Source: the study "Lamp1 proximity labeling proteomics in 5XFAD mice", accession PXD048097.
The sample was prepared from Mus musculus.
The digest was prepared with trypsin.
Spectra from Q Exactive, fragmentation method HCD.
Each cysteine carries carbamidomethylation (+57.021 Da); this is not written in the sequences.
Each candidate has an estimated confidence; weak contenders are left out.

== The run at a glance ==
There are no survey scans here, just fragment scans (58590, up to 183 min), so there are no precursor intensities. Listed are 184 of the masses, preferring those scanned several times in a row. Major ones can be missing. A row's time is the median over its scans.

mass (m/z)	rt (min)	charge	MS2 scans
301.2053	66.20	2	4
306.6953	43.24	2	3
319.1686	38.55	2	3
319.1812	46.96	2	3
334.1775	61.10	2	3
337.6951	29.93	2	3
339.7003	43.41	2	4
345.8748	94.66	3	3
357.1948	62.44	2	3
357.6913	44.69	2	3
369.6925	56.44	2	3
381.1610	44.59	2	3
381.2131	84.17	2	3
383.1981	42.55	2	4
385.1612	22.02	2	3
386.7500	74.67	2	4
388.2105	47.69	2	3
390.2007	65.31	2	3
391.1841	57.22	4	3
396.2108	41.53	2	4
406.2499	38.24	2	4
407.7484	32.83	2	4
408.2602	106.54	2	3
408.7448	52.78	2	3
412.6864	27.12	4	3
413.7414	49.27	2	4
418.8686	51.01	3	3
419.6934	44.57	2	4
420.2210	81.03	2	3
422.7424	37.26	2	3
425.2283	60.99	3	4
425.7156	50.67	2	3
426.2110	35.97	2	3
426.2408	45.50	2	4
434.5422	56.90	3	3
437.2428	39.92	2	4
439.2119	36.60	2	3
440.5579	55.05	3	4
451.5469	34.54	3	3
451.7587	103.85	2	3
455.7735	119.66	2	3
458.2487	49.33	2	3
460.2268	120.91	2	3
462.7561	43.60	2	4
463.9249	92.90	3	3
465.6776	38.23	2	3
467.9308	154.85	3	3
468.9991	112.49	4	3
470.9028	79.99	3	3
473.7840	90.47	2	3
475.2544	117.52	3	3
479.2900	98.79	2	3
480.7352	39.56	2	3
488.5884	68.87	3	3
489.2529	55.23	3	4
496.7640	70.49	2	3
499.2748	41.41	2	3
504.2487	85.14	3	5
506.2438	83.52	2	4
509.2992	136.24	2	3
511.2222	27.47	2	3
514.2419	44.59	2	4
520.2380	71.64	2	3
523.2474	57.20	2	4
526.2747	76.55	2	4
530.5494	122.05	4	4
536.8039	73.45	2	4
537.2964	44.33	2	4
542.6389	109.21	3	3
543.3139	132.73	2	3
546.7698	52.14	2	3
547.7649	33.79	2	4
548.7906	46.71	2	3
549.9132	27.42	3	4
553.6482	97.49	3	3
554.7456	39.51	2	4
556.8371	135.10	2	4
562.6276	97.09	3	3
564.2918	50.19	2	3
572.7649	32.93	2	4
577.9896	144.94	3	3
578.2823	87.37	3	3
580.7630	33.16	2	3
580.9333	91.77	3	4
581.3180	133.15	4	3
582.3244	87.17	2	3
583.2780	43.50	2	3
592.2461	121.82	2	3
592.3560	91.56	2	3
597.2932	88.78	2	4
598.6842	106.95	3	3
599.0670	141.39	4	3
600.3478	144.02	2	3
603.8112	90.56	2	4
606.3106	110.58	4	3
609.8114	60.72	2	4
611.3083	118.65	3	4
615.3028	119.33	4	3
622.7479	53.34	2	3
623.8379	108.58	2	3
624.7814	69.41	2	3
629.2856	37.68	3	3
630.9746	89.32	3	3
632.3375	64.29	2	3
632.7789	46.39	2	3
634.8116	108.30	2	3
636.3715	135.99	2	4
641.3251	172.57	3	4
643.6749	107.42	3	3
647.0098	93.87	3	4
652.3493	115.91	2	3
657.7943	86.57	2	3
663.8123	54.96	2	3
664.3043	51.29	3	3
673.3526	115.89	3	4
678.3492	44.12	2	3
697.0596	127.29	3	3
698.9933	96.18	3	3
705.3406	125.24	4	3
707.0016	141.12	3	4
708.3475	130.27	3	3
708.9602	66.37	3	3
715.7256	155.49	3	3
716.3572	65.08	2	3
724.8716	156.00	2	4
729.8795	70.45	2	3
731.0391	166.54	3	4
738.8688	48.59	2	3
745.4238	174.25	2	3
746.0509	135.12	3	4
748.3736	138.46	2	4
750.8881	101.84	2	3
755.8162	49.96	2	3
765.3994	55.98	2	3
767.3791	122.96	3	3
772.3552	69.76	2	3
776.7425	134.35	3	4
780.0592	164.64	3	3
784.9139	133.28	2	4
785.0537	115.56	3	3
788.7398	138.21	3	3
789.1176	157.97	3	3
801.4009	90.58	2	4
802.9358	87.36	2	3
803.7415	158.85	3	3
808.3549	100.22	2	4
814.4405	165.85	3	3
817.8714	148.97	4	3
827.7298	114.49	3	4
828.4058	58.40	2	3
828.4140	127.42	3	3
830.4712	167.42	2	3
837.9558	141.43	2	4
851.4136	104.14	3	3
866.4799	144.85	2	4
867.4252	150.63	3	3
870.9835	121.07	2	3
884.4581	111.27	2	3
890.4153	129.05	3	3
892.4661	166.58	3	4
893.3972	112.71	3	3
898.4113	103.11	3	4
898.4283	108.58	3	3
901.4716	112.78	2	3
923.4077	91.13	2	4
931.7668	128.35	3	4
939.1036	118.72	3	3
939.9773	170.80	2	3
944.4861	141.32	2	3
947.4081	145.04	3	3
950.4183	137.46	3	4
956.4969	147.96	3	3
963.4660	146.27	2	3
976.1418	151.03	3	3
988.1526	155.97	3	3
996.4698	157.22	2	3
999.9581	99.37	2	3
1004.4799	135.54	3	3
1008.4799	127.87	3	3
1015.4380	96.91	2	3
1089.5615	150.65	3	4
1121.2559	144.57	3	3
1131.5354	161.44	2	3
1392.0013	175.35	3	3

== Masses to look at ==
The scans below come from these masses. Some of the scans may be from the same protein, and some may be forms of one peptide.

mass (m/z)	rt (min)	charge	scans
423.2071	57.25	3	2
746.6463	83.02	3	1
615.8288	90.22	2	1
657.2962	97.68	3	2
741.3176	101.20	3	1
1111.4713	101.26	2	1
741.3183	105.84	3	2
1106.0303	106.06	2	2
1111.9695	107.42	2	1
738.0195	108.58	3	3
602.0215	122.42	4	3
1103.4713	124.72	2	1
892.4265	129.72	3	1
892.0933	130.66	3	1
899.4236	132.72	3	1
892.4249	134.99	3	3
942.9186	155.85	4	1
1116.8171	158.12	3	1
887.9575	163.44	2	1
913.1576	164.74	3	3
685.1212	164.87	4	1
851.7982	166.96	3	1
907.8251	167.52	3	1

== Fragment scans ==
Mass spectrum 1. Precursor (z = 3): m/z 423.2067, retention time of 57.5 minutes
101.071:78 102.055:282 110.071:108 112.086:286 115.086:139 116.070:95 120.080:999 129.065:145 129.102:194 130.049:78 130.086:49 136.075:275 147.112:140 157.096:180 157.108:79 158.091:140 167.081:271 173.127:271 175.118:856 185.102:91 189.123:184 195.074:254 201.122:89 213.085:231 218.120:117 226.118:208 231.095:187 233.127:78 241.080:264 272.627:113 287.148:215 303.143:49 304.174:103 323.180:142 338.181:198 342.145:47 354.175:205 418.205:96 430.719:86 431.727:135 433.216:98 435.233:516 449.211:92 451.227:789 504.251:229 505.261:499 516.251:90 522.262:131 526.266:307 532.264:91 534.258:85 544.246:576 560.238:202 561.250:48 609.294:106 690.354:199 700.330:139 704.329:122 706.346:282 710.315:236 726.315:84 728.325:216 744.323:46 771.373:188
Fragment annotation: 175.118 [y_1] | 338.181 [y_2] | 451.227 [y_3] | 226.118 [y_3²⁺] | 522.262 [y_4] | 609.294 [y_5] | 706.346 [y_6] | 431.727 [y_7²⁺] | 505.261 [y_8²⁺] | 157.108 [y_1-H2O] | 158.091 [y_1-NH3] | 433.216 [y_3-H2O] | 504.251 [y_4-H2O] | 241.080 [b_2-H2O] | 544.246 [b_4-H2O] | 272.627 [b_4-H2O²⁺] | 728.325 [b_6-H2O] | 102.055 [a_1] | 231.095 [a_2] | 304.174 [internal FR] | 112.086 [imm(R-NH3)] | 120.080 [imm(F)] | 136.075 [imm(Y)]
Interpretation: EEFRPSAP[+15.9949]YR
Conf.: favoured, 70%
Also possible: none found
From: 4-aminobutyrate aminotransferase, mitochondrial (Abat, P61922), if the peptide is right

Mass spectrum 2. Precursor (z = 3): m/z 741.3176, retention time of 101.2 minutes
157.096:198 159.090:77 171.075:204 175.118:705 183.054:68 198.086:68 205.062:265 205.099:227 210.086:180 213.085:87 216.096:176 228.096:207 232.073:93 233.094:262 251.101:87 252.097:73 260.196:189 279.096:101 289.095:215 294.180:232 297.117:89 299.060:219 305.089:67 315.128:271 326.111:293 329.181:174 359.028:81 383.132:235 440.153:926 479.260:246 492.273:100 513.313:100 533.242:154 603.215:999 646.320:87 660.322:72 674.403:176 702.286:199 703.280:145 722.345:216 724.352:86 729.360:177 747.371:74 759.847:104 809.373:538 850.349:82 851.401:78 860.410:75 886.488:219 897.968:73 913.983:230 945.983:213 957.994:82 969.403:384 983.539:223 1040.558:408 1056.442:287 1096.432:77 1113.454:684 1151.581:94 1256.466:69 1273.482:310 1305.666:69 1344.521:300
Fragment annotation: 294.180 [y_2] | 479.260 [y_4] | 722.345 [y_6] | 809.373 [y_7] | 969.403 [y_8] | 1056.442 [y_9] | 1113.454 [y_10] | 1273.482 [y_11] | 1344.521 [y_12] | 205.062 [b_2] | 533.242 [b_5] | 646.320 [b_6] | 747.371 [b_7] | 1096.432 [y_10-NH3] | 1256.466 [y_11-NH3] | 228.096 [b_3-CH4SO] | 729.360 [b_7-H2O] | 860.410 [b_8-H2O] | 289.095 [internal ACG] | 297.117 [internal ENA-H2O] | 305.089 [internal CGS] | 315.128 [internal ENA] | 329.181 [internal SQL]
Interpretation: GM[+15.9949]SQLITMACGSCSNENAFK
Conf.: secure, 99%
Also possible: none found
From: 4-aminobutyrate aminotransferase, mitochondrial (Abat, P61922)
Looks chimeric with: GSTSPDLLM[+15.9949]HQGPPDTAEIIK [z=3] - 260.196 [y_2] | 674.403 [y_6] | 886.488 [y_8] | 983.539 [y_9] | 1040.558 [y_10] | 1305.666 [y_12]

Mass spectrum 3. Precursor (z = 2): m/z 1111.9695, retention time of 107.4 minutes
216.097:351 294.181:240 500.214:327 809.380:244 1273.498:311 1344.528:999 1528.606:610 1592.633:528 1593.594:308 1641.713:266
Fragment annotation: 294.181 [y_2] | 809.380 [y_7] | 1273.498 [y_11] | 1344.528 [y_12] | 1592.633 [y_14] | 500.214 [b_5-NH3] | 216.097 [internal SQ]
Interpretation: GMSQLITM[+15.9949]ACGSCSNENAFK as its M+1 isotope
Conf.: probable, 85%
Also possible: none found
From: 4-aminobutyrate aminotransferase, mitochondrial (Abat, P61922)

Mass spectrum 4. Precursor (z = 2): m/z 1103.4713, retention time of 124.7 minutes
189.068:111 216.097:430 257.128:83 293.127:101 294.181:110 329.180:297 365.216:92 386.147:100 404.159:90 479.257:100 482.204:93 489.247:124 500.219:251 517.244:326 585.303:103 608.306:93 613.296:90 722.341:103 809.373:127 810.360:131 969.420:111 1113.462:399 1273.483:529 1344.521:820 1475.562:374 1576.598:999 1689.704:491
Relative to scan 2, this peptide measures about 16.00 Da lighter. The peaks in common include scan 2's y_2, y_4, y_6, y_7, y_8, y_10, y_11 and y_12. Shifted by that mass: that scan's b_5 to 517.244.
Fragment annotation: 294.181 [y_2] | 365.216 [y_3] | 479.257 [y_4] | 608.306 [y_5] | 722.341 [y_6] | 809.373 [y_7] | 969.420 [y_8] | 1113.462 [y_10] | 1273.483 [y_11] | 1344.521 [y_12] | 1475.562 [y_13] | 1576.598 [y_14] | 1689.704 [y_15] | 189.068 [b_2] | 404.159 [b_4] | 517.244 [b_5] | 386.147 [b_4-H2O] | 500.219 [b_5-NH3] | 613.296 [b_6-NH3] | 489.247 [a_5] | 216.097 [internal SQ] | 329.180 [internal SQL]
Interpretation: GMSQLITMACGSCSNENAFK
Conf.: secure, 99%
Also possible: none found
From: 4-aminobutyrate aminotransferase, mitochondrial (Abat, P61922)

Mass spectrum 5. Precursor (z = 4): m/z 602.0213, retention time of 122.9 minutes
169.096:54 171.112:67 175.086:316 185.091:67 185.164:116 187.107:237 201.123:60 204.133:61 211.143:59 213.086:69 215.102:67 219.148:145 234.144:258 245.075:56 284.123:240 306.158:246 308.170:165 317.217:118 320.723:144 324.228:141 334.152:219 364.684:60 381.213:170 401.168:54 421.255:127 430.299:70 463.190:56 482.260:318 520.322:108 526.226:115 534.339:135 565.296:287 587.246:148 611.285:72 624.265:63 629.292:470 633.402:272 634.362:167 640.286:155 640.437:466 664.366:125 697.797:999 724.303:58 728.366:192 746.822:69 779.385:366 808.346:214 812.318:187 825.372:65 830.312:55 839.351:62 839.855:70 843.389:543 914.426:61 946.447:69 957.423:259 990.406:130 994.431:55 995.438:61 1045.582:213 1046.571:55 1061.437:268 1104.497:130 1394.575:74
Fragment annotation: 234.144 [y_2] | 381.213 [y_3] | 482.260 [y_4] | 629.292 [y_5] | 728.366 [y_6] | 364.684 [y_6²⁺] | 843.389 [y_7] | 914.426 [y_8] | 334.152 [b_2] | 808.346 [b_6] | 994.431 [b_7] | 526.226 [b_8²⁺] | 640.286 [b_10²⁺] | 1394.575 [b_11] | 697.797 [b_11²⁺] | 839.351 [b_14²⁺] | 565.296 [y_5-CH4SO] | 611.285 [y_5-H2O] | 664.366 [y_6-CH4SO] | 779.385 [y_7-CH4SO] | 825.372 [y_7-H2O] | 306.158 [a_2] | 169.096 [internal PA] | 185.091 [internal DP-CO] | 187.107 [internal DV-CO] | 213.086 [internal DP] | 215.102 [internal DV] | 284.123 [internal DPA] | 401.168 [internal GLDD] | 839.855 [b_14²⁺ 13C] | 995.438 [b_7 13C]
Interpretation: FWAHEHWGLDDPADVM[+15.9949]TFSK
Conf.: secure, 99%
Also possible: none found
From: 4-aminobutyrate aminotransferase, mitochondrial (Abat, P61922)
Looks chimeric with: LGHILVVDEADKAPTNVTCILK [z=4] - 171.112 [b_2] | 308.170 [b_3] | 421.255 [b_4] | 534.339 [b_5] | 633.402 [b_6]

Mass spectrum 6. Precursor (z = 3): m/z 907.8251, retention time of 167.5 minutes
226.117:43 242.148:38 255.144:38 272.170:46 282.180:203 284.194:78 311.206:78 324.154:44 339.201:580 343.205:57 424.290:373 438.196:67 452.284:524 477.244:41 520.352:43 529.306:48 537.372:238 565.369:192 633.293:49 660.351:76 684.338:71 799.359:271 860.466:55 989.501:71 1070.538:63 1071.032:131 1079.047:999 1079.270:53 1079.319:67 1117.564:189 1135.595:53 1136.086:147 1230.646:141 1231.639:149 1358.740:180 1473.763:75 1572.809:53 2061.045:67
Fragment annotation: 272.170 [y_2] | 343.205 [y_3] | 529.306 [y_5] | 660.351 [y_6] | 860.466 [y_8] | 989.501 [y_9] | 1117.564 [y_10] | 1230.646 [y_11] | 1358.740 [y_12] | 1473.763 [y_13] | 1079.047 [y_19²⁺] | 1135.595 [y_20²⁺] | 282.180 [b_3] | 339.201 [b_4] | 452.284 [b_5] | 565.369 [b_6] | 255.144 [y_2-NH3] | 1070.538 [y_19-NH3²⁺] | 311.206 [a_4] | 424.290 [a_5] | 537.372 [a_6] | 242.148 [internal LQ] | 284.194 [internal LGI] | 324.154 [internal PPE] | 438.196 [internal PPEN] | 1071.032 [y_19-NH3²⁺ 13C] | 1231.639 [y_11 13C]
Interpretation: PALGILPPENFVDKLQESLMSVAPR
Conf.: secure, 99%
Also possible: none found
From: 4-aminobutyrate aminotransferase, mitochondrial (Abat, P61922)

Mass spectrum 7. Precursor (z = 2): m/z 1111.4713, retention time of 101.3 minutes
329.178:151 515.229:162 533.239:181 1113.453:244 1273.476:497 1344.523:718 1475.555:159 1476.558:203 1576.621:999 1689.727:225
Same neutral mass as scan 2, at another charge and at about the same time. Shared peaks include that scan's b_5, y_10, y_11 and y_12.
Fragment annotation: 1113.453 [y_10] | 1273.476 [y_11] | 1344.523 [y_12] | 1475.555 [y_13] | 1576.621 [y_14] | 1689.727 [y_15] | 533.239 [b_5] | 515.229 [b_5-H2O] | 329.178 [internal SQL] | 1476.558 [y_13 13C]
Interpretation: GM[+15.9949]SQLITMACGSCSNENAFK
Conf.: probable, 90%
Also possible: none found
From: 4-aminobutyrate aminotransferase, mitochondrial (Abat, P61922)

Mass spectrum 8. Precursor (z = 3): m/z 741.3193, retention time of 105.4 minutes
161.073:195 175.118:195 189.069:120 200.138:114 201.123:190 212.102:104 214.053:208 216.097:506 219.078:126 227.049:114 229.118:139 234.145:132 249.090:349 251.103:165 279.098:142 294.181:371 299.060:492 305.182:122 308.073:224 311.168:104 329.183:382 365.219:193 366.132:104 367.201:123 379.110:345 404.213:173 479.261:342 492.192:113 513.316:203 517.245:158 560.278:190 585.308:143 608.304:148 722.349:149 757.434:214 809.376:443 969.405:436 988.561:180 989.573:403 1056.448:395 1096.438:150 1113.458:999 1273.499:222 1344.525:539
The same precursor as scan 2, but 4 min later. A modification may sit on another residue here, which would move the fragments between the two sites. Recurring here: that scan's y_4, y_6, y_7, y_8, y_9, y_10, y_11 and y_12.
Fragment annotation: 294.181 [y_2] | 365.219 [y_3] | 479.261 [y_4] | 608.304 [y_5] | 722.349 [y_6] | 809.376 [y_7] | 969.405 [y_8] | 1056.448 [y_9] | 1113.458 [y_10] | 1273.499 [y_11] | 1344.525 [y_12] | 189.069 [b_2] | 517.245 [b_5] | 1096.438 [y_10-NH3] | 161.073 [a_2] | 216.097 [internal SQ] | 219.078 [internal MS] | 249.090 [internal TM[+15.9949]] | 329.183 [internal SQL]
Interpretation: GMSQLITM[+15.9949]ACGSCSNENAFK
Conf.: secure, 99%
Also possible: none found
From: 4-aminobutyrate aminotransferase, mitochondrial (Abat, P61922)
Looks chimeric with: CM[+15.9949]ALSTAILVGEAK [z=2] - 308.073 [b_2] | 379.110 [b_3] | 404.213 [y_4] | 492.192 [b_4] | 988.561 [y_10]

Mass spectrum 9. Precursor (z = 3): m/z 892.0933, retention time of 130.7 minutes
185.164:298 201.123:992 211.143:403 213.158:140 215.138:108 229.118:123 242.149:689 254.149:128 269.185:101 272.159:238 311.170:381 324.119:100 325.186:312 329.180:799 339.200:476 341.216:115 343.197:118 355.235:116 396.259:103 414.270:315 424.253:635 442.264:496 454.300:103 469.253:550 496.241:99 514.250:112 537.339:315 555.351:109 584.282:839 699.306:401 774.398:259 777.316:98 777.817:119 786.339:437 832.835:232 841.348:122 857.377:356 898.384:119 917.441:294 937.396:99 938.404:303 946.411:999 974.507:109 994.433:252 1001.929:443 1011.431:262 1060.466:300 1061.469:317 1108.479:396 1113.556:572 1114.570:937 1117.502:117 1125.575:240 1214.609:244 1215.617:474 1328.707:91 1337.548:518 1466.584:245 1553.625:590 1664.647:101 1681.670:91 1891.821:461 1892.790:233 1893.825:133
Fragment annotation: 469.253 [y_3] | 584.282 [y_4] | 699.306 [y_5] | 786.339 [y_6] | 857.377 [y_7] | 994.433 [y_8] | 1108.479 [y_9] | 1337.548 [y_12] | 1466.584 [y_13] | 1553.625 [y_14] | 777.316 [y_14²⁺] | 1681.670 [y_15] | 841.348 [y_15²⁺] | 1891.821 [y_17] | 946.411 [y_17²⁺] | 1060.466 [y_19²⁺] | 201.123 [b_2] | 272.159 [b_3] | 329.180 [b_4] | 442.264 [b_5] | 555.351 [b_6] | 1664.647 [y_15-NH3] | 832.835 [y_15-NH3²⁺] | 937.396 [y_17-H2O²⁺] | 1001.929 [y_18-H2O²⁺] | 254.149 [b_3-H2O] | 311.170 [b_4-H2O] | 424.253 [b_5-H2O] | 537.339 [b_6-H2O] | 414.270 [a_5] | 185.164 [internal IV-CO] | 211.143 [internal PI] | 213.158 [internal IV] | 229.118 [internal VE] | 242.149 [internal IQ] | 339.200 [internal PIQ] | 341.216 [internal VAGI] | 355.235 [internal AGII] | 777.817 [y_14²⁺ 13C]
Interpretation: TVAGIIVEPIQSEGGDNHASDDFFR
Conf.: secure, 99%
Also possible: none found
From: 4-aminobutyrate aminotransferase, mitochondrial (Abat, P61922)

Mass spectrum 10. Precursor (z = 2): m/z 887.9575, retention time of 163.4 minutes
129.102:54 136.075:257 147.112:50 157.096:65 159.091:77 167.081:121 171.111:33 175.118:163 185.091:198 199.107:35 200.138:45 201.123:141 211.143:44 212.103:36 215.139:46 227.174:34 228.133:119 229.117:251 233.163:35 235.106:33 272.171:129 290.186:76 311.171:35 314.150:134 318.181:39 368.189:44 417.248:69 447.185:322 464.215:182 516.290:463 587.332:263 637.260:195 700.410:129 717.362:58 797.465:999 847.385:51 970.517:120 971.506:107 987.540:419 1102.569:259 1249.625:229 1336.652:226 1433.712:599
Fragment annotation: 175.118 [y_1] | 272.171 [y_2] | 516.290 [y_4] | 587.332 [y_5] | 700.410 [y_6] | 797.465 [y_7] | 987.540 [y_8] | 1102.569 [y_9] | 1249.625 [y_10] | 1336.652 [y_11] | 1433.712 [y_12] | 717.362 [y_12²⁺] | 229.117 [b_2] | 970.517 [y_8-NH3] | 201.123 [a_2] | 157.096 [internal PS-CO] | 167.081 [internal PS-H2O] | 185.091 [internal PS] | 211.143 [internal IP] | 235.106 [internal SF] | 447.185 [internal PSFD] | 637.260 [internal PSFDW[+3.9949]] | 159.091 [imm(W)]
Interpretation: IDIPSFDW[+3.9949]PIAPFPR
Conf.: probable, 90%
Also possible: none found
From: 4-aminobutyrate aminotransferase, mitochondrial (Abat, P61922)

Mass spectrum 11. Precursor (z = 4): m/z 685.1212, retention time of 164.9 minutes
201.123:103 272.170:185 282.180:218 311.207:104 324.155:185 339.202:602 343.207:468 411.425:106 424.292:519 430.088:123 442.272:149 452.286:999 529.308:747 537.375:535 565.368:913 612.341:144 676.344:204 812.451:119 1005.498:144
Compared with scan 6, this peptide measures about 16.00 Da heavier. Shared peaks include that scan's b_3, b_4, b_5, b_6, y_2, y_3 and y_5. Shifted by that mass: that scan's y_6 to 676.344, y_9 to 1005.498.
Fragment annotation: 272.170 [y_2] | 343.207 [y_3] | 442.272 [y_4] | 529.308 [y_5] | 676.344 [y_6] | 1005.498 [y_9] | 282.180 [b_3] | 339.202 [b_4] | 452.286 [b_5] | 565.368 [b_6] | 612.341 [y_6-CH4SO] | 311.207 [a_4] | 424.292 [a_5] | 537.375 [a_6] | 201.123 [internal SL] | 324.155 [internal PPE]
Interpretation: PALGILPPENFVDKLQESLM[+15.9949]SVAPR
Conf.: probable, 90%
Also possible: none found
From: 4-aminobutyrate aminotransferase, mitochondrial (Abat, P61922)

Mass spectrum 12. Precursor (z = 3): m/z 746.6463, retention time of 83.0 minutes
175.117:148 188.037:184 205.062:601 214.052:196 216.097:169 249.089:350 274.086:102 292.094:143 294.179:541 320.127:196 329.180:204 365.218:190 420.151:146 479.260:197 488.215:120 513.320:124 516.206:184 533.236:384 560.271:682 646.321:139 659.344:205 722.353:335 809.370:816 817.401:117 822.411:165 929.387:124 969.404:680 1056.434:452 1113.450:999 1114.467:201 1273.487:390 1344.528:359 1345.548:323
Against scan 8, this peptide measures about 15.98 Da heavier. Recurring here: that scan's y_4, y_6, y_7, y_8, y_9, y_10, y_11 and y_12. Moved by the same mass: scan 8's b_5 to 533.236.
Fragment annotation: 294.179 [y_2] | 365.218 [y_3] | 479.260 [y_4] | 722.353 [y_6] | 809.370 [y_7] | 969.404 [y_8] | 1056.434 [y_9] | 1113.450 [y_10] | 1273.487 [y_11] | 1344.528 [y_12] | 205.062 [b_2] | 292.094 [b_3] | 420.151 [b_4] | 533.236 [b_5] | 646.321 [b_6] | 274.086 [b_3-H2O] | 516.206 [b_5-NH3] | 216.097 [internal SQ] | 249.089 [internal TM[+15.9949]] | 320.127 [internal TM[+15.9949]A] | 329.180 [internal SQL]
Interpretation: GM[+15.9949]SQLITM[+15.9949]ACGSCSNENAFK
Conf.: secure, 99%
Also possible: none found
From: 4-aminobutyrate aminotransferase, mitochondrial (Abat, P61922)

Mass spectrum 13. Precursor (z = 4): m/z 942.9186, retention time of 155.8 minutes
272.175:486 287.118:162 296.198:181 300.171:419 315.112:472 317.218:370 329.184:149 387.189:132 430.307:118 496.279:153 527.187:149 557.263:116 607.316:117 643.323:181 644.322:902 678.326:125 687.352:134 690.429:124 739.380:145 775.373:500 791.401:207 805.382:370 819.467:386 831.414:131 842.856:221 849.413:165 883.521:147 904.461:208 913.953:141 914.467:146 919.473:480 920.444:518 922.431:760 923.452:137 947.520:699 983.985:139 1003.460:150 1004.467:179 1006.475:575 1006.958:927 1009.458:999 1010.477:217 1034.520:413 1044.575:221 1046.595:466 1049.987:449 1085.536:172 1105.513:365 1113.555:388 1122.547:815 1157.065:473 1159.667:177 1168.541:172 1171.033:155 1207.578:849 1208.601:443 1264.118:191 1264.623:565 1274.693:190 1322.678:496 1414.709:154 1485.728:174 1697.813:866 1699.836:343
Fragment annotation: 644.322 [y_6] | 775.373 [y_7] | 922.431 [y_8] | 1009.458 [y_9] | 1122.547 [y_10] | 1322.678 [y_12] | 1485.728 [y_13] | 1697.813 [y_15] | 849.413 [y_15²⁺] | 1006.475 [y_18²⁺] | 1049.987 [y_19²⁺] | 1171.033 [y_21²⁺] | 791.401 [b_7] | 920.444 [b_8] | 1105.513 [y_10-NH3] | 387.189 [b_7-H2O²⁺] | 1003.460 [b_9-H2O] | 1004.467 [b_9-NH3] | 315.112 [internal PGC]
Interpretation: GFSKEELETCM[+15.9949]VNQSPGCPDYSILSFMGAFHGR as its M+1 isotope
Conf.: probable, 85%
Also possible: none found
From: 4-aminobutyrate aminotransferase, mitochondrial (Abat, P61922)

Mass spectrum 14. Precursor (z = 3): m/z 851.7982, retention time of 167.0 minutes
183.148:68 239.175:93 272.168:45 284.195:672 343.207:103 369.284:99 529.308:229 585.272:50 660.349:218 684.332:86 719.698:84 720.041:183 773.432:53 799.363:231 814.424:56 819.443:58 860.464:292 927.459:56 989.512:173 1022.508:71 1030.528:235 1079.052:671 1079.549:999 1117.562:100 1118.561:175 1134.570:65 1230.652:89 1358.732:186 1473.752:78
Compared with scan 6, the neutral mass is about 168.08 Da lighter. The peaks in common include that scan's y_6, y_8, y_9, y_10, y_11, y_12, y_13 and y_19²⁺. Shifted by that mass: that scan's b_5 to 284.195 (b_3 here).
Fragment annotation: 272.168 [y_2] | 343.207 [y_3] | 529.308 [y_5] | 660.349 [y_6] | 773.432 [y_7] | 860.464 [y_8] | 989.512 [y_9] | 1117.562 [y_10] | 1230.652 [y_11] | 1358.732 [y_12] | 1473.752 [y_13] | 1030.528 [y_18²⁺] | 1079.052 [y_19²⁺] | 284.195 [b_3] | 684.332 [internal PPENFV] | 1079.549 [y_19²⁺ 13C]
Interpretation: LGILPPENFVDKLQESLMSVAPR
Conf.: secure, 99%
Also possible: none found
From: 4-aminobutyrate aminotransferase, mitochondrial (Abat, P61922)

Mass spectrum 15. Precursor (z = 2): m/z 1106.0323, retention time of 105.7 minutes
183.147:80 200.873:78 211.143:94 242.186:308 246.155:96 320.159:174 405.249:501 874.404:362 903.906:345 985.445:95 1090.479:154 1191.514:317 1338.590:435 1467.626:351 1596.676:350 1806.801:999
Fragment annotation: 246.155 [y_2] | 874.404 [y_7] | 1090.479 [y_9] | 1191.514 [y_10] | 1338.590 [y_11] | 1467.626 [y_12] | 1596.676 [y_13] | 1806.801 [y_15] | 903.906 [y_15²⁺] | 985.445 [y_16²⁺] | 242.186 [b_2] | 405.249 [b_3] | 183.147 [internal PL-CO] | 211.143 [internal PL]
Interpretation: LKYPLEEFTTDNQQEEAR
Conf.: secure, 99%
Also possible: none found
From: 4-aminobutyrate aminotransferase, mitochondrial (Abat, P61922)

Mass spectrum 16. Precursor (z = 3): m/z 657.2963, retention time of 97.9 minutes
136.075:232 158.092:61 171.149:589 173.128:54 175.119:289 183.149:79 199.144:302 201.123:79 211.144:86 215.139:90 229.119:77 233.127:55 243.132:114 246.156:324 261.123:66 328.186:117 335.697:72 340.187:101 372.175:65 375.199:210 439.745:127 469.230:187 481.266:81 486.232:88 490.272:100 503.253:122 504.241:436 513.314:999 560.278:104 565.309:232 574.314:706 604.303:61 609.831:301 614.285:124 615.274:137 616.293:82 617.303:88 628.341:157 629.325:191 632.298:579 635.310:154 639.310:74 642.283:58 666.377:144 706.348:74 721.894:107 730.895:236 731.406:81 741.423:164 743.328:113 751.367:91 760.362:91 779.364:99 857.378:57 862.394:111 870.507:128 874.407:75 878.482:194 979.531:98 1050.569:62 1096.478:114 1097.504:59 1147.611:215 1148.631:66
Fragment annotation: 175.119 [y_1] | 246.156 [y_2] | 375.199 [y_3] | 504.241 [y_4] | 760.362 [y_6] | 874.407 [y_7] | 261.123 [b_2] | 503.253 [b_4] | 632.298 [b_5] | 779.364 [b_6] | 1096.478 [b_9] | 158.092 [y_1-NH3] | 486.232 [y_4-H2O] | 615.274 [y_5-NH3] | 743.328 [y_6-NH3] | 372.175 [y_6-NH3²⁺] | 857.378 [y_7-NH3] | 614.285 [b_5-H2O] | 862.394 [b_7-H2O] | 233.127 [a_2] | 751.367 [a_6] | 340.187 [internal PLE] | 469.230 [internal PLEE] | 136.075 [imm(Y)]
Interpretation: YPLEEFTTDNQQEEAR
Conf.: secure, 99%
Also possible: none found
From: 4-aminobutyrate aminotransferase, mitochondrial (Abat, P61922)

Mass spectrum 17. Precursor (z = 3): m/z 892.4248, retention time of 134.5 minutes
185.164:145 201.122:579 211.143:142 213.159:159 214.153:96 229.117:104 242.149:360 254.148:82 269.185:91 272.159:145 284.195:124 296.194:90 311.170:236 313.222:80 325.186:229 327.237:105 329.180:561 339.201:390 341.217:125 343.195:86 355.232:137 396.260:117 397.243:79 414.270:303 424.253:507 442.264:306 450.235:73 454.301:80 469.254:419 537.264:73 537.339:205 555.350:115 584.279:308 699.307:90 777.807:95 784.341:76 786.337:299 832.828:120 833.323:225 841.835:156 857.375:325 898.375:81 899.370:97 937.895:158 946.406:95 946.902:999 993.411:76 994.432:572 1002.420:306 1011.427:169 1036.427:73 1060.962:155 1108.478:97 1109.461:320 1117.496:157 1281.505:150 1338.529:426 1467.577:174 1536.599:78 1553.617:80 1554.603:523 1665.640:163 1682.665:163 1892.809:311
Compared with scan 9, this peptide measures about 0.99 Da heavier. Recurring here: scan 9's b_5, b_6, y_3, y_4, y_5, y_6, y_7 and y_8. Shifted by that mass, divided by the ion's charge: that scan's y_9 to 1109.461, y_12 to 1338.529, y_13 to 1467.577, y_14 to 1554.603, y_14²⁺ to 777.807.
Fragment annotation: 469.254 [y_3] | 584.279 [y_4] | 699.307 [y_5] | 786.337 [y_6] | 857.375 [y_7] | 994.432 [y_8] | 1109.461 [y_9] | 1281.505 [y_11] | 1338.529 [y_12] | 1467.577 [y_13] | 1554.603 [y_14] | 777.807 [y_14²⁺] | 1682.665 [y_15] | 841.835 [y_15²⁺] | 898.375 [y_16²⁺] | 1892.809 [y_17] | 946.902 [y_17²⁺] | 1011.427 [y_18²⁺] | 1060.962 [y_19²⁺] | 1117.496 [y_20²⁺] | 201.122 [b_2] | 272.159 [b_3] | 329.180 [b_4] | 442.264 [b_5] | 555.350 [b_6] | 1536.599 [y_14-H2O] | 1665.640 [y_15-NH3] | 832.828 [y_15-H2O²⁺] | 833.323 [y_15-NH3²⁺] | 937.895 [y_17-H2O²⁺] | 1002.420 [y_18-H2O²⁺] | 254.148 [b_3-H2O] | 311.170 [b_4-H2O] | 424.253 [b_5-H2O] | 537.339 [b_6-H2O] | 414.270 [a_5] | 185.164 [internal IV-CO] | 211.143 [internal PI] | 213.159 [internal IV] | 214.153 [internal IQ-CO] | 229.117 [internal VE] | 242.149 [internal IQ] | 284.195 [internal GII] | 339.201 [internal PIQ] | 341.217 [internal VAGI] | 355.232 [internal AGII]
Interpretation: TVAGIIVEPIQSEGGDN[+0.9840]HASDDFFR
Conf.: secure, 98%
Also possible: none found
From: 4-aminobutyrate aminotransferase, mitochondrial (Abat, P61922)

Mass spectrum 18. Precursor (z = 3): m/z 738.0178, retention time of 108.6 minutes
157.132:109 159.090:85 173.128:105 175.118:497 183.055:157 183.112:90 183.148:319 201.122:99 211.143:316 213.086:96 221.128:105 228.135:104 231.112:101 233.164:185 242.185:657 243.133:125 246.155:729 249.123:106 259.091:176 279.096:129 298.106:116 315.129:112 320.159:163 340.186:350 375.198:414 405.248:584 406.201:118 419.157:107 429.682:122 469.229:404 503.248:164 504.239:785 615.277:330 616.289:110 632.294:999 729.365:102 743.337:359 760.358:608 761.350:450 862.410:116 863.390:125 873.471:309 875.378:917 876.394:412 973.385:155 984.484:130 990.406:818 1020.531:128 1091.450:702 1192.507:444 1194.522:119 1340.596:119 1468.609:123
Compared with scan 15, this peptide measures about 0.98 Da heavier. Shared peaks include scan 15's b_2, b_3 and y_2. Moved by the same mass: scan 15's y_7 to 875.378, y_9 to 1091.450, y_10 to 1192.507, y_12 to 1468.609.
Fragment annotation: 175.118 [y_1] | 246.155 [y_2] | 375.198 [y_3] | 504.239 [y_4] | 632.294 [y_5] | 760.358 [y_6] | 875.378 [y_7] | 990.406 [y_8] | 1091.450 [y_9] | 1192.507 [y_10] | 1468.609 [y_12] | 242.185 [b_2] | 405.248 [b_3] | 873.471 [b_7] | 1020.531 [b_8] | 615.277 [y_5-NH3] | 743.337 [y_6-NH3] | 429.682 [y_7-NH3²⁺] | 973.385 [y_8-NH3] | 183.148 [internal PL-CO] | 211.143 [internal PL] | 221.128 [internal FT-CO] | 231.112 [internal FT-H2O] | 243.133 [internal LE] | 249.123 [internal FT] | 259.091 [internal EE] | 340.186 [internal PLE] | 469.229 [internal PLEE] | 503.248 [internal YPLE]
Interpretation: LKYPLEEFTTDN[+0.9840]QQEEAR
Conf.: probable, 90%
Also possible: LKYPLEEFTTDNQ[+0.9840]QEEAR, outside chance, 10%
Too few site-determining ions to place the modification firmly.
From: 4-aminobutyrate aminotransferase, mitochondrial (Abat, P61922)

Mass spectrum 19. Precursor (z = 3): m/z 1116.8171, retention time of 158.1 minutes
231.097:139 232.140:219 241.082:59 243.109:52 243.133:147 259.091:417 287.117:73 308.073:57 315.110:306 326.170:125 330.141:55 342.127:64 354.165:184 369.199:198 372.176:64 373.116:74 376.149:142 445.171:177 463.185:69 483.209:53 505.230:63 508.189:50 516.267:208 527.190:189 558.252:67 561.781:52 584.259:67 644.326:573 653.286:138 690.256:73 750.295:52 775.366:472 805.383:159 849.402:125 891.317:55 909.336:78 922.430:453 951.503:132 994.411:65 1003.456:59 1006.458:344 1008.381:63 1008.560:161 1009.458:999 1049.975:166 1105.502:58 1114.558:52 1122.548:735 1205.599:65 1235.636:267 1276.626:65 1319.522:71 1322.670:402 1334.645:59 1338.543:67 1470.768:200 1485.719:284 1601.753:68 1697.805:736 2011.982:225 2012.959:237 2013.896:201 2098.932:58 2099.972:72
Fragment annotation: 232.140 [y_2] | 369.199 [y_3] | 516.267 [y_4] | 644.326 [y_6] | 775.366 [y_7] | 922.430 [y_8] | 1009.458 [y_9] | 505.230 [y_9²⁺] | 1122.548 [y_10] | 561.781 [y_10²⁺] | 1235.636 [y_11] | 1322.670 [y_12] | 1485.719 [y_13] | 1697.805 [y_15] | 849.402 [y_15²⁺] | 1006.458 [y_18²⁺] | 2098.932 [y_19] | 1049.975 [y_19²⁺] | 259.091 [b_2] | 372.176 [b_3] | 909.336 [b_7] | 1008.381 [b_8] | 1105.502 [y_20-NH3²⁺] | 241.082 [b_2-H2O] | 354.165 [b_3-H2O] | 483.209 [b_4-H2O] | 584.259 [b_5-H2O] | 891.317 [b_7-H2O] | 1319.522 [b_11-H2O] | 231.097 [a_2] | 243.109 [internal NQ] | 243.133 [internal EL] | 308.073 [internal CM[+15.9949]] | 315.110 [internal PGC] | 330.141 [internal NQS] | 373.116 [internal CPD] | 376.149 [internal PDY] | 508.189 [internal TCM[+15.9949]V] | 527.190 [internal PGCPD] | 690.256 [internal PGCPDY]
Interpretation: EELETCM[+15.9949]VNQSPGCPDYSILSFMGAFHGR
Conf.: secure, 99%
Also possible: none found
From: 4-aminobutyrate aminotransferase, mitochondrial (Abat, P61922)

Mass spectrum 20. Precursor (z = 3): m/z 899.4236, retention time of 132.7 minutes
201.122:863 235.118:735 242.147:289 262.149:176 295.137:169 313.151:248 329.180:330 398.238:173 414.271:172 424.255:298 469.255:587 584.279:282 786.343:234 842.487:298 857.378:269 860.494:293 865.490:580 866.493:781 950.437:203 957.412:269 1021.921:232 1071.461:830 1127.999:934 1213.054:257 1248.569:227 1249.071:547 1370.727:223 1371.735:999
Fragment annotation: 469.255 [y_3] | 584.279 [y_4] | 786.343 [y_6] | 857.378 [y_7] | 957.412 [y_17²⁺] | 1021.921 [y_18²⁺] | 1071.461 [y_19²⁺] | 1127.999 [y_20²⁺] | 1213.054 [y_22²⁺] | 1248.569 [y_23²⁺] | 201.122 [b_2] | 329.180 [b_4] | 424.255 [b_5-H2O] | 242.147 [internal IQ] | 1249.071 [y_23²⁺ 13C]
Interpretation: TVAGIIVEPIQSEGGDNHASDDFFR, carrying a sodium ion in place of a proton (+21.982 Da) at an undetermined site
Conf.: uncertain, 40%
Also possible: none found
From: 4-aminobutyrate aminotransferase, mitochondrial (Abat, P61922), if the peptide is right

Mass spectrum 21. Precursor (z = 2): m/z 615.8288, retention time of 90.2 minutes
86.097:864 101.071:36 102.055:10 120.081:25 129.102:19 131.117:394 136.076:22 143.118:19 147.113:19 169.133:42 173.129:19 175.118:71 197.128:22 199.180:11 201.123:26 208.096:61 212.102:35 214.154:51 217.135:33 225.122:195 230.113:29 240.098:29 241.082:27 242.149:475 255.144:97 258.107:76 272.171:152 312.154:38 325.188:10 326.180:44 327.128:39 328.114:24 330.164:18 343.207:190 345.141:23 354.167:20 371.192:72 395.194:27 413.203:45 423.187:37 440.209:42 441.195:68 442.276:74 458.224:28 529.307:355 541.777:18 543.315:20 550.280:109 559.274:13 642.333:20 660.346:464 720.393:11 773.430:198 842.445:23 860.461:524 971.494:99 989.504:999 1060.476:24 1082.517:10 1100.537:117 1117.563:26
Relative to scan 14, this peptide measures about 1322.73 Da lighter. Shared peaks include scan 14's y_2, y_3, y_5, y_6, y_7, y_8, y_9 and y_10.
Fragment annotation: 175.118 [y_1] | 272.171 [y_2] | 343.207 [y_3] | 442.276 [y_4] | 529.307 [y_5] | 660.346 [y_6] | 773.430 [y_7] | 860.461 [y_8] | 989.504 [y_9] | 1117.563 [y_10] | 242.149 [b_2] | 371.192 [b_3] | 458.224 [b_4] | 255.144 [y_2-NH3] | 326.180 [y_3-NH3] | 642.333 [y_6-H2O] | 842.445 [y_8-H2O] | 971.494 [y_9-H2O] | 1100.537 [y_10-NH3] | 550.280 [y_10-H2O²⁺] | 225.122 [b_2-NH3] | 354.167 [b_3-NH3] | 440.209 [b_4-H2O] | 441.195 [b_4-NH3] | 214.154 [a_2] | 173.129 [internal SL-CO] | 201.123 [internal SL] | 230.113 [internal QE-CO] | 240.098 [internal QE-H2O] | 258.107 [internal QE] | 312.154 [internal ESL-H2O] | 327.128 [internal QES-H2O] | 330.164 [internal ESL] | 345.141 [internal QES] | 86.097 [imm(L/I)] | 101.071 [imm(Q)] | 102.055 [imm(E)]
Interpretation: LQESLMSVAPR
Conf.: secure, 99%
Also possible: none found
From: 4-aminobutyrate aminotransferase, mitochondrial (Abat, P61922)

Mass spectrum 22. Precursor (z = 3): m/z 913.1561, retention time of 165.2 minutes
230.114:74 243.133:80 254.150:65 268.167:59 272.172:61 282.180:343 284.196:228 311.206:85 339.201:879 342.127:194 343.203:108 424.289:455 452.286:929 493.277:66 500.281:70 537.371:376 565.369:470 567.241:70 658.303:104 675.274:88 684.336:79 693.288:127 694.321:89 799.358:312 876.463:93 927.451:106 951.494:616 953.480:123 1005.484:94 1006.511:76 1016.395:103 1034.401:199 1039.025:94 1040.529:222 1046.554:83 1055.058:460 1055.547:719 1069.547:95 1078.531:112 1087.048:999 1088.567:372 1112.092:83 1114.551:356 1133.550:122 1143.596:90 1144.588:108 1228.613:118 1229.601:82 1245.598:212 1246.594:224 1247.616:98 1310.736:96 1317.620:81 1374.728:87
Same neutral mass as scan 11, in a different charge state and at about the same time. The peaks in common include scan 11's b_3, b_4, b_5, b_6, y_2, y_3 and y_9.
Fragment annotation: 272.172 [y_2] | 343.203 [y_3] | 876.463 [y_8] | 1005.484 [y_9] | 1133.550 [y_10] | 1374.728 [y_12] | 1087.048 [y_19²⁺] | 1143.596 [y_20²⁺] | 282.180 [b_3] | 339.201 [b_4] | 452.286 [b_5] | 565.369 [b_6] | 1228.613 [y_11-H2O] | 1229.601 [y_11-NH3] | 1310.736 [y_12-CH4SO] | 1078.531 [y_19-NH3²⁺] | 311.206 [a_4] | 424.289 [a_5] | 537.371 [a_6] | 268.167 [internal VAP] | 284.196 [internal LGI] | 684.336 [internal PPENFV]
Interpretation: PALGILPPENFVDKLQESLM[+15.9949]SVAPR
Conf.: probable, 90%
Also possible: none found
From: 4-aminobutyrate aminotransferase, mitochondrial (Abat, P61922)

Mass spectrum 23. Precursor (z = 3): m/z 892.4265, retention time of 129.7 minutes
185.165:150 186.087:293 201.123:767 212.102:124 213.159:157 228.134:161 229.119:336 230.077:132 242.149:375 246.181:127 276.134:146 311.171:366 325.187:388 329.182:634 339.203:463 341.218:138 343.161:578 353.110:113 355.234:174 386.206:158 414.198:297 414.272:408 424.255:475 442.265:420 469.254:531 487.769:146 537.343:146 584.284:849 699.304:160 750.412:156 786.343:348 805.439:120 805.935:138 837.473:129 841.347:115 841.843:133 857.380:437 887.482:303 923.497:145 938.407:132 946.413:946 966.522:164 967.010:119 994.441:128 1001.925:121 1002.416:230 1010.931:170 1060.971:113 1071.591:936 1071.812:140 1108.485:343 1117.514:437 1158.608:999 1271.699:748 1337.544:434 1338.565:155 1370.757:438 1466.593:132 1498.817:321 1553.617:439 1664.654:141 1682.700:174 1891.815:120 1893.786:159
Fragment annotation: 469.254 [y_3] | 584.284 [y_4] | 699.304 [y_5] | 786.343 [y_6] | 857.380 [y_7] | 994.441 [y_8] | 1108.485 [y_9] | 1337.544 [y_12] | 1466.593 [y_13] | 1553.617 [y_14] | 841.347 [y_15²⁺] | 1891.815 [y_17] | 946.413 [y_17²⁺] | 1010.931 [y_18²⁺] | 201.123 [b_2] | 329.182 [b_4] | 442.265 [b_5] | 1664.654 [y_15-NH3] | 1001.925 [y_18-H2O²⁺] | 1002.416 [y_18-NH3²⁺] | 311.171 [b_4-H2O] | 424.255 [b_5-H2O] | 537.343 [b_6-H2O] | 414.272 [a_5] | 185.165 [internal IV-CO] | 213.159 [internal IV] | 228.134 [internal VAG] | 229.119 [internal VE] | 230.077 [internal DN] | 242.149 [internal IQ] | 339.203 [internal PIQ] | 341.218 [internal VAGI] | 355.234 [internal AGII] | 841.843 [y_15²⁺ 13C]
Interpretation: TVAGIIVEPIQSEGGDNHASDDFFR as its M+1 isotope
Conf.: favoured, 65%
Also possible: none found
From: 4-aminobutyrate aminotransferase, mitochondrial (Abat, P61922), if the peptide is right

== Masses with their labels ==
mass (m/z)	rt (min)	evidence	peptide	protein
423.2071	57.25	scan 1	EEFRPSAP[+15.9949]YR (uncertain)	Abat, if the peptide is right
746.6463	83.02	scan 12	GM[+15.9949]SQLITM[+15.9949]ACGSCSNENAFK	Abat
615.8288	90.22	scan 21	LQESLMSVAPR	Abat
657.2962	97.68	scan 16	YPLEEFTTDNQQEEAR	Abat
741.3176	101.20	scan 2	GM[+15.9949]SQLITMACGSCSNENAFK	Abat
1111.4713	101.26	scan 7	GM[+15.9949]SQLITMACGSCSNENAFK	Abat
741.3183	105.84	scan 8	GMSQLITM[+15.9949]ACGSCSNENAFK	Abat
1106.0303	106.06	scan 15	LKYPLEEFTTDNQQEEAR	Abat
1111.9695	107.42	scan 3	GMSQLITM[+15.9949]ACGSCSNENAFK as its M+1 isotope	Abat
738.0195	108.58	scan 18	LKYPLEEFTTDN[+0.9840]QQEEAR (site uncertain)	Abat
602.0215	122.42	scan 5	FWAHEHWGLDDPADVM[+15.9949]TFSK	Abat
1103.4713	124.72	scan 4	GMSQLITMACGSCSNENAFK	Abat
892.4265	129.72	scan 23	TVAGIIVEPIQSEGGDNHASDDFFR as its M+1 isotope (uncertain)	Abat, if the peptide is right
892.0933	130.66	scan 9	TVAGIIVEPIQSEGGDNHASDDFFR	Abat
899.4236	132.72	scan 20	TVAGIIVEPIQSEGGDNHASDDFFR with a sodium ion in place of a proton (+21.982 Da) (unlocalised) (only a guess)	Abat, if the peptide is right
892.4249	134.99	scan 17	TVAGIIVEPIQSEGGDN[+0.9840]HASDDFFR	Abat
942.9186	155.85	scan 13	GFSKEELETCM[+15.9949]VNQSPGCPDYSILSFMGAFHGR as its M+1 isotope	Abat
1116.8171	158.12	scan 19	EELETCM[+15.9949]VNQSPGCPDYSILSFMGAFHGR	Abat
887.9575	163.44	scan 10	IDIPSFDW[+3.9949]PIAPFPR	Abat
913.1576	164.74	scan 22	PALGILPPENFVDKLQESLM[+15.9949]SVAPR	Abat
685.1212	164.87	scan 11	PALGILPPENFVDKLQESLM[+15.9949]SVAPR	Abat
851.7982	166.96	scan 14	LGILPPENFVDKLQESLMSVAPR	Abat
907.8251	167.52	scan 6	PALGILPPENFVDKLQESLMSVAPR	Abat

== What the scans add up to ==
- Scans 2, 3, 4, 5, 6, 7, 8, 9, 10, 11, 12, 13, 14, 15, 16, 17, 18, 19, 21 and 22: 11 peptides of 4-aminobutyrate aminotransferase, mitochondrial (Abat, P61922). These scans cover residues 129-173, 188-220, 236-268, 286-310 and 338-357 of its 500 residues. Scans 1, 20 and 23 may belong here too.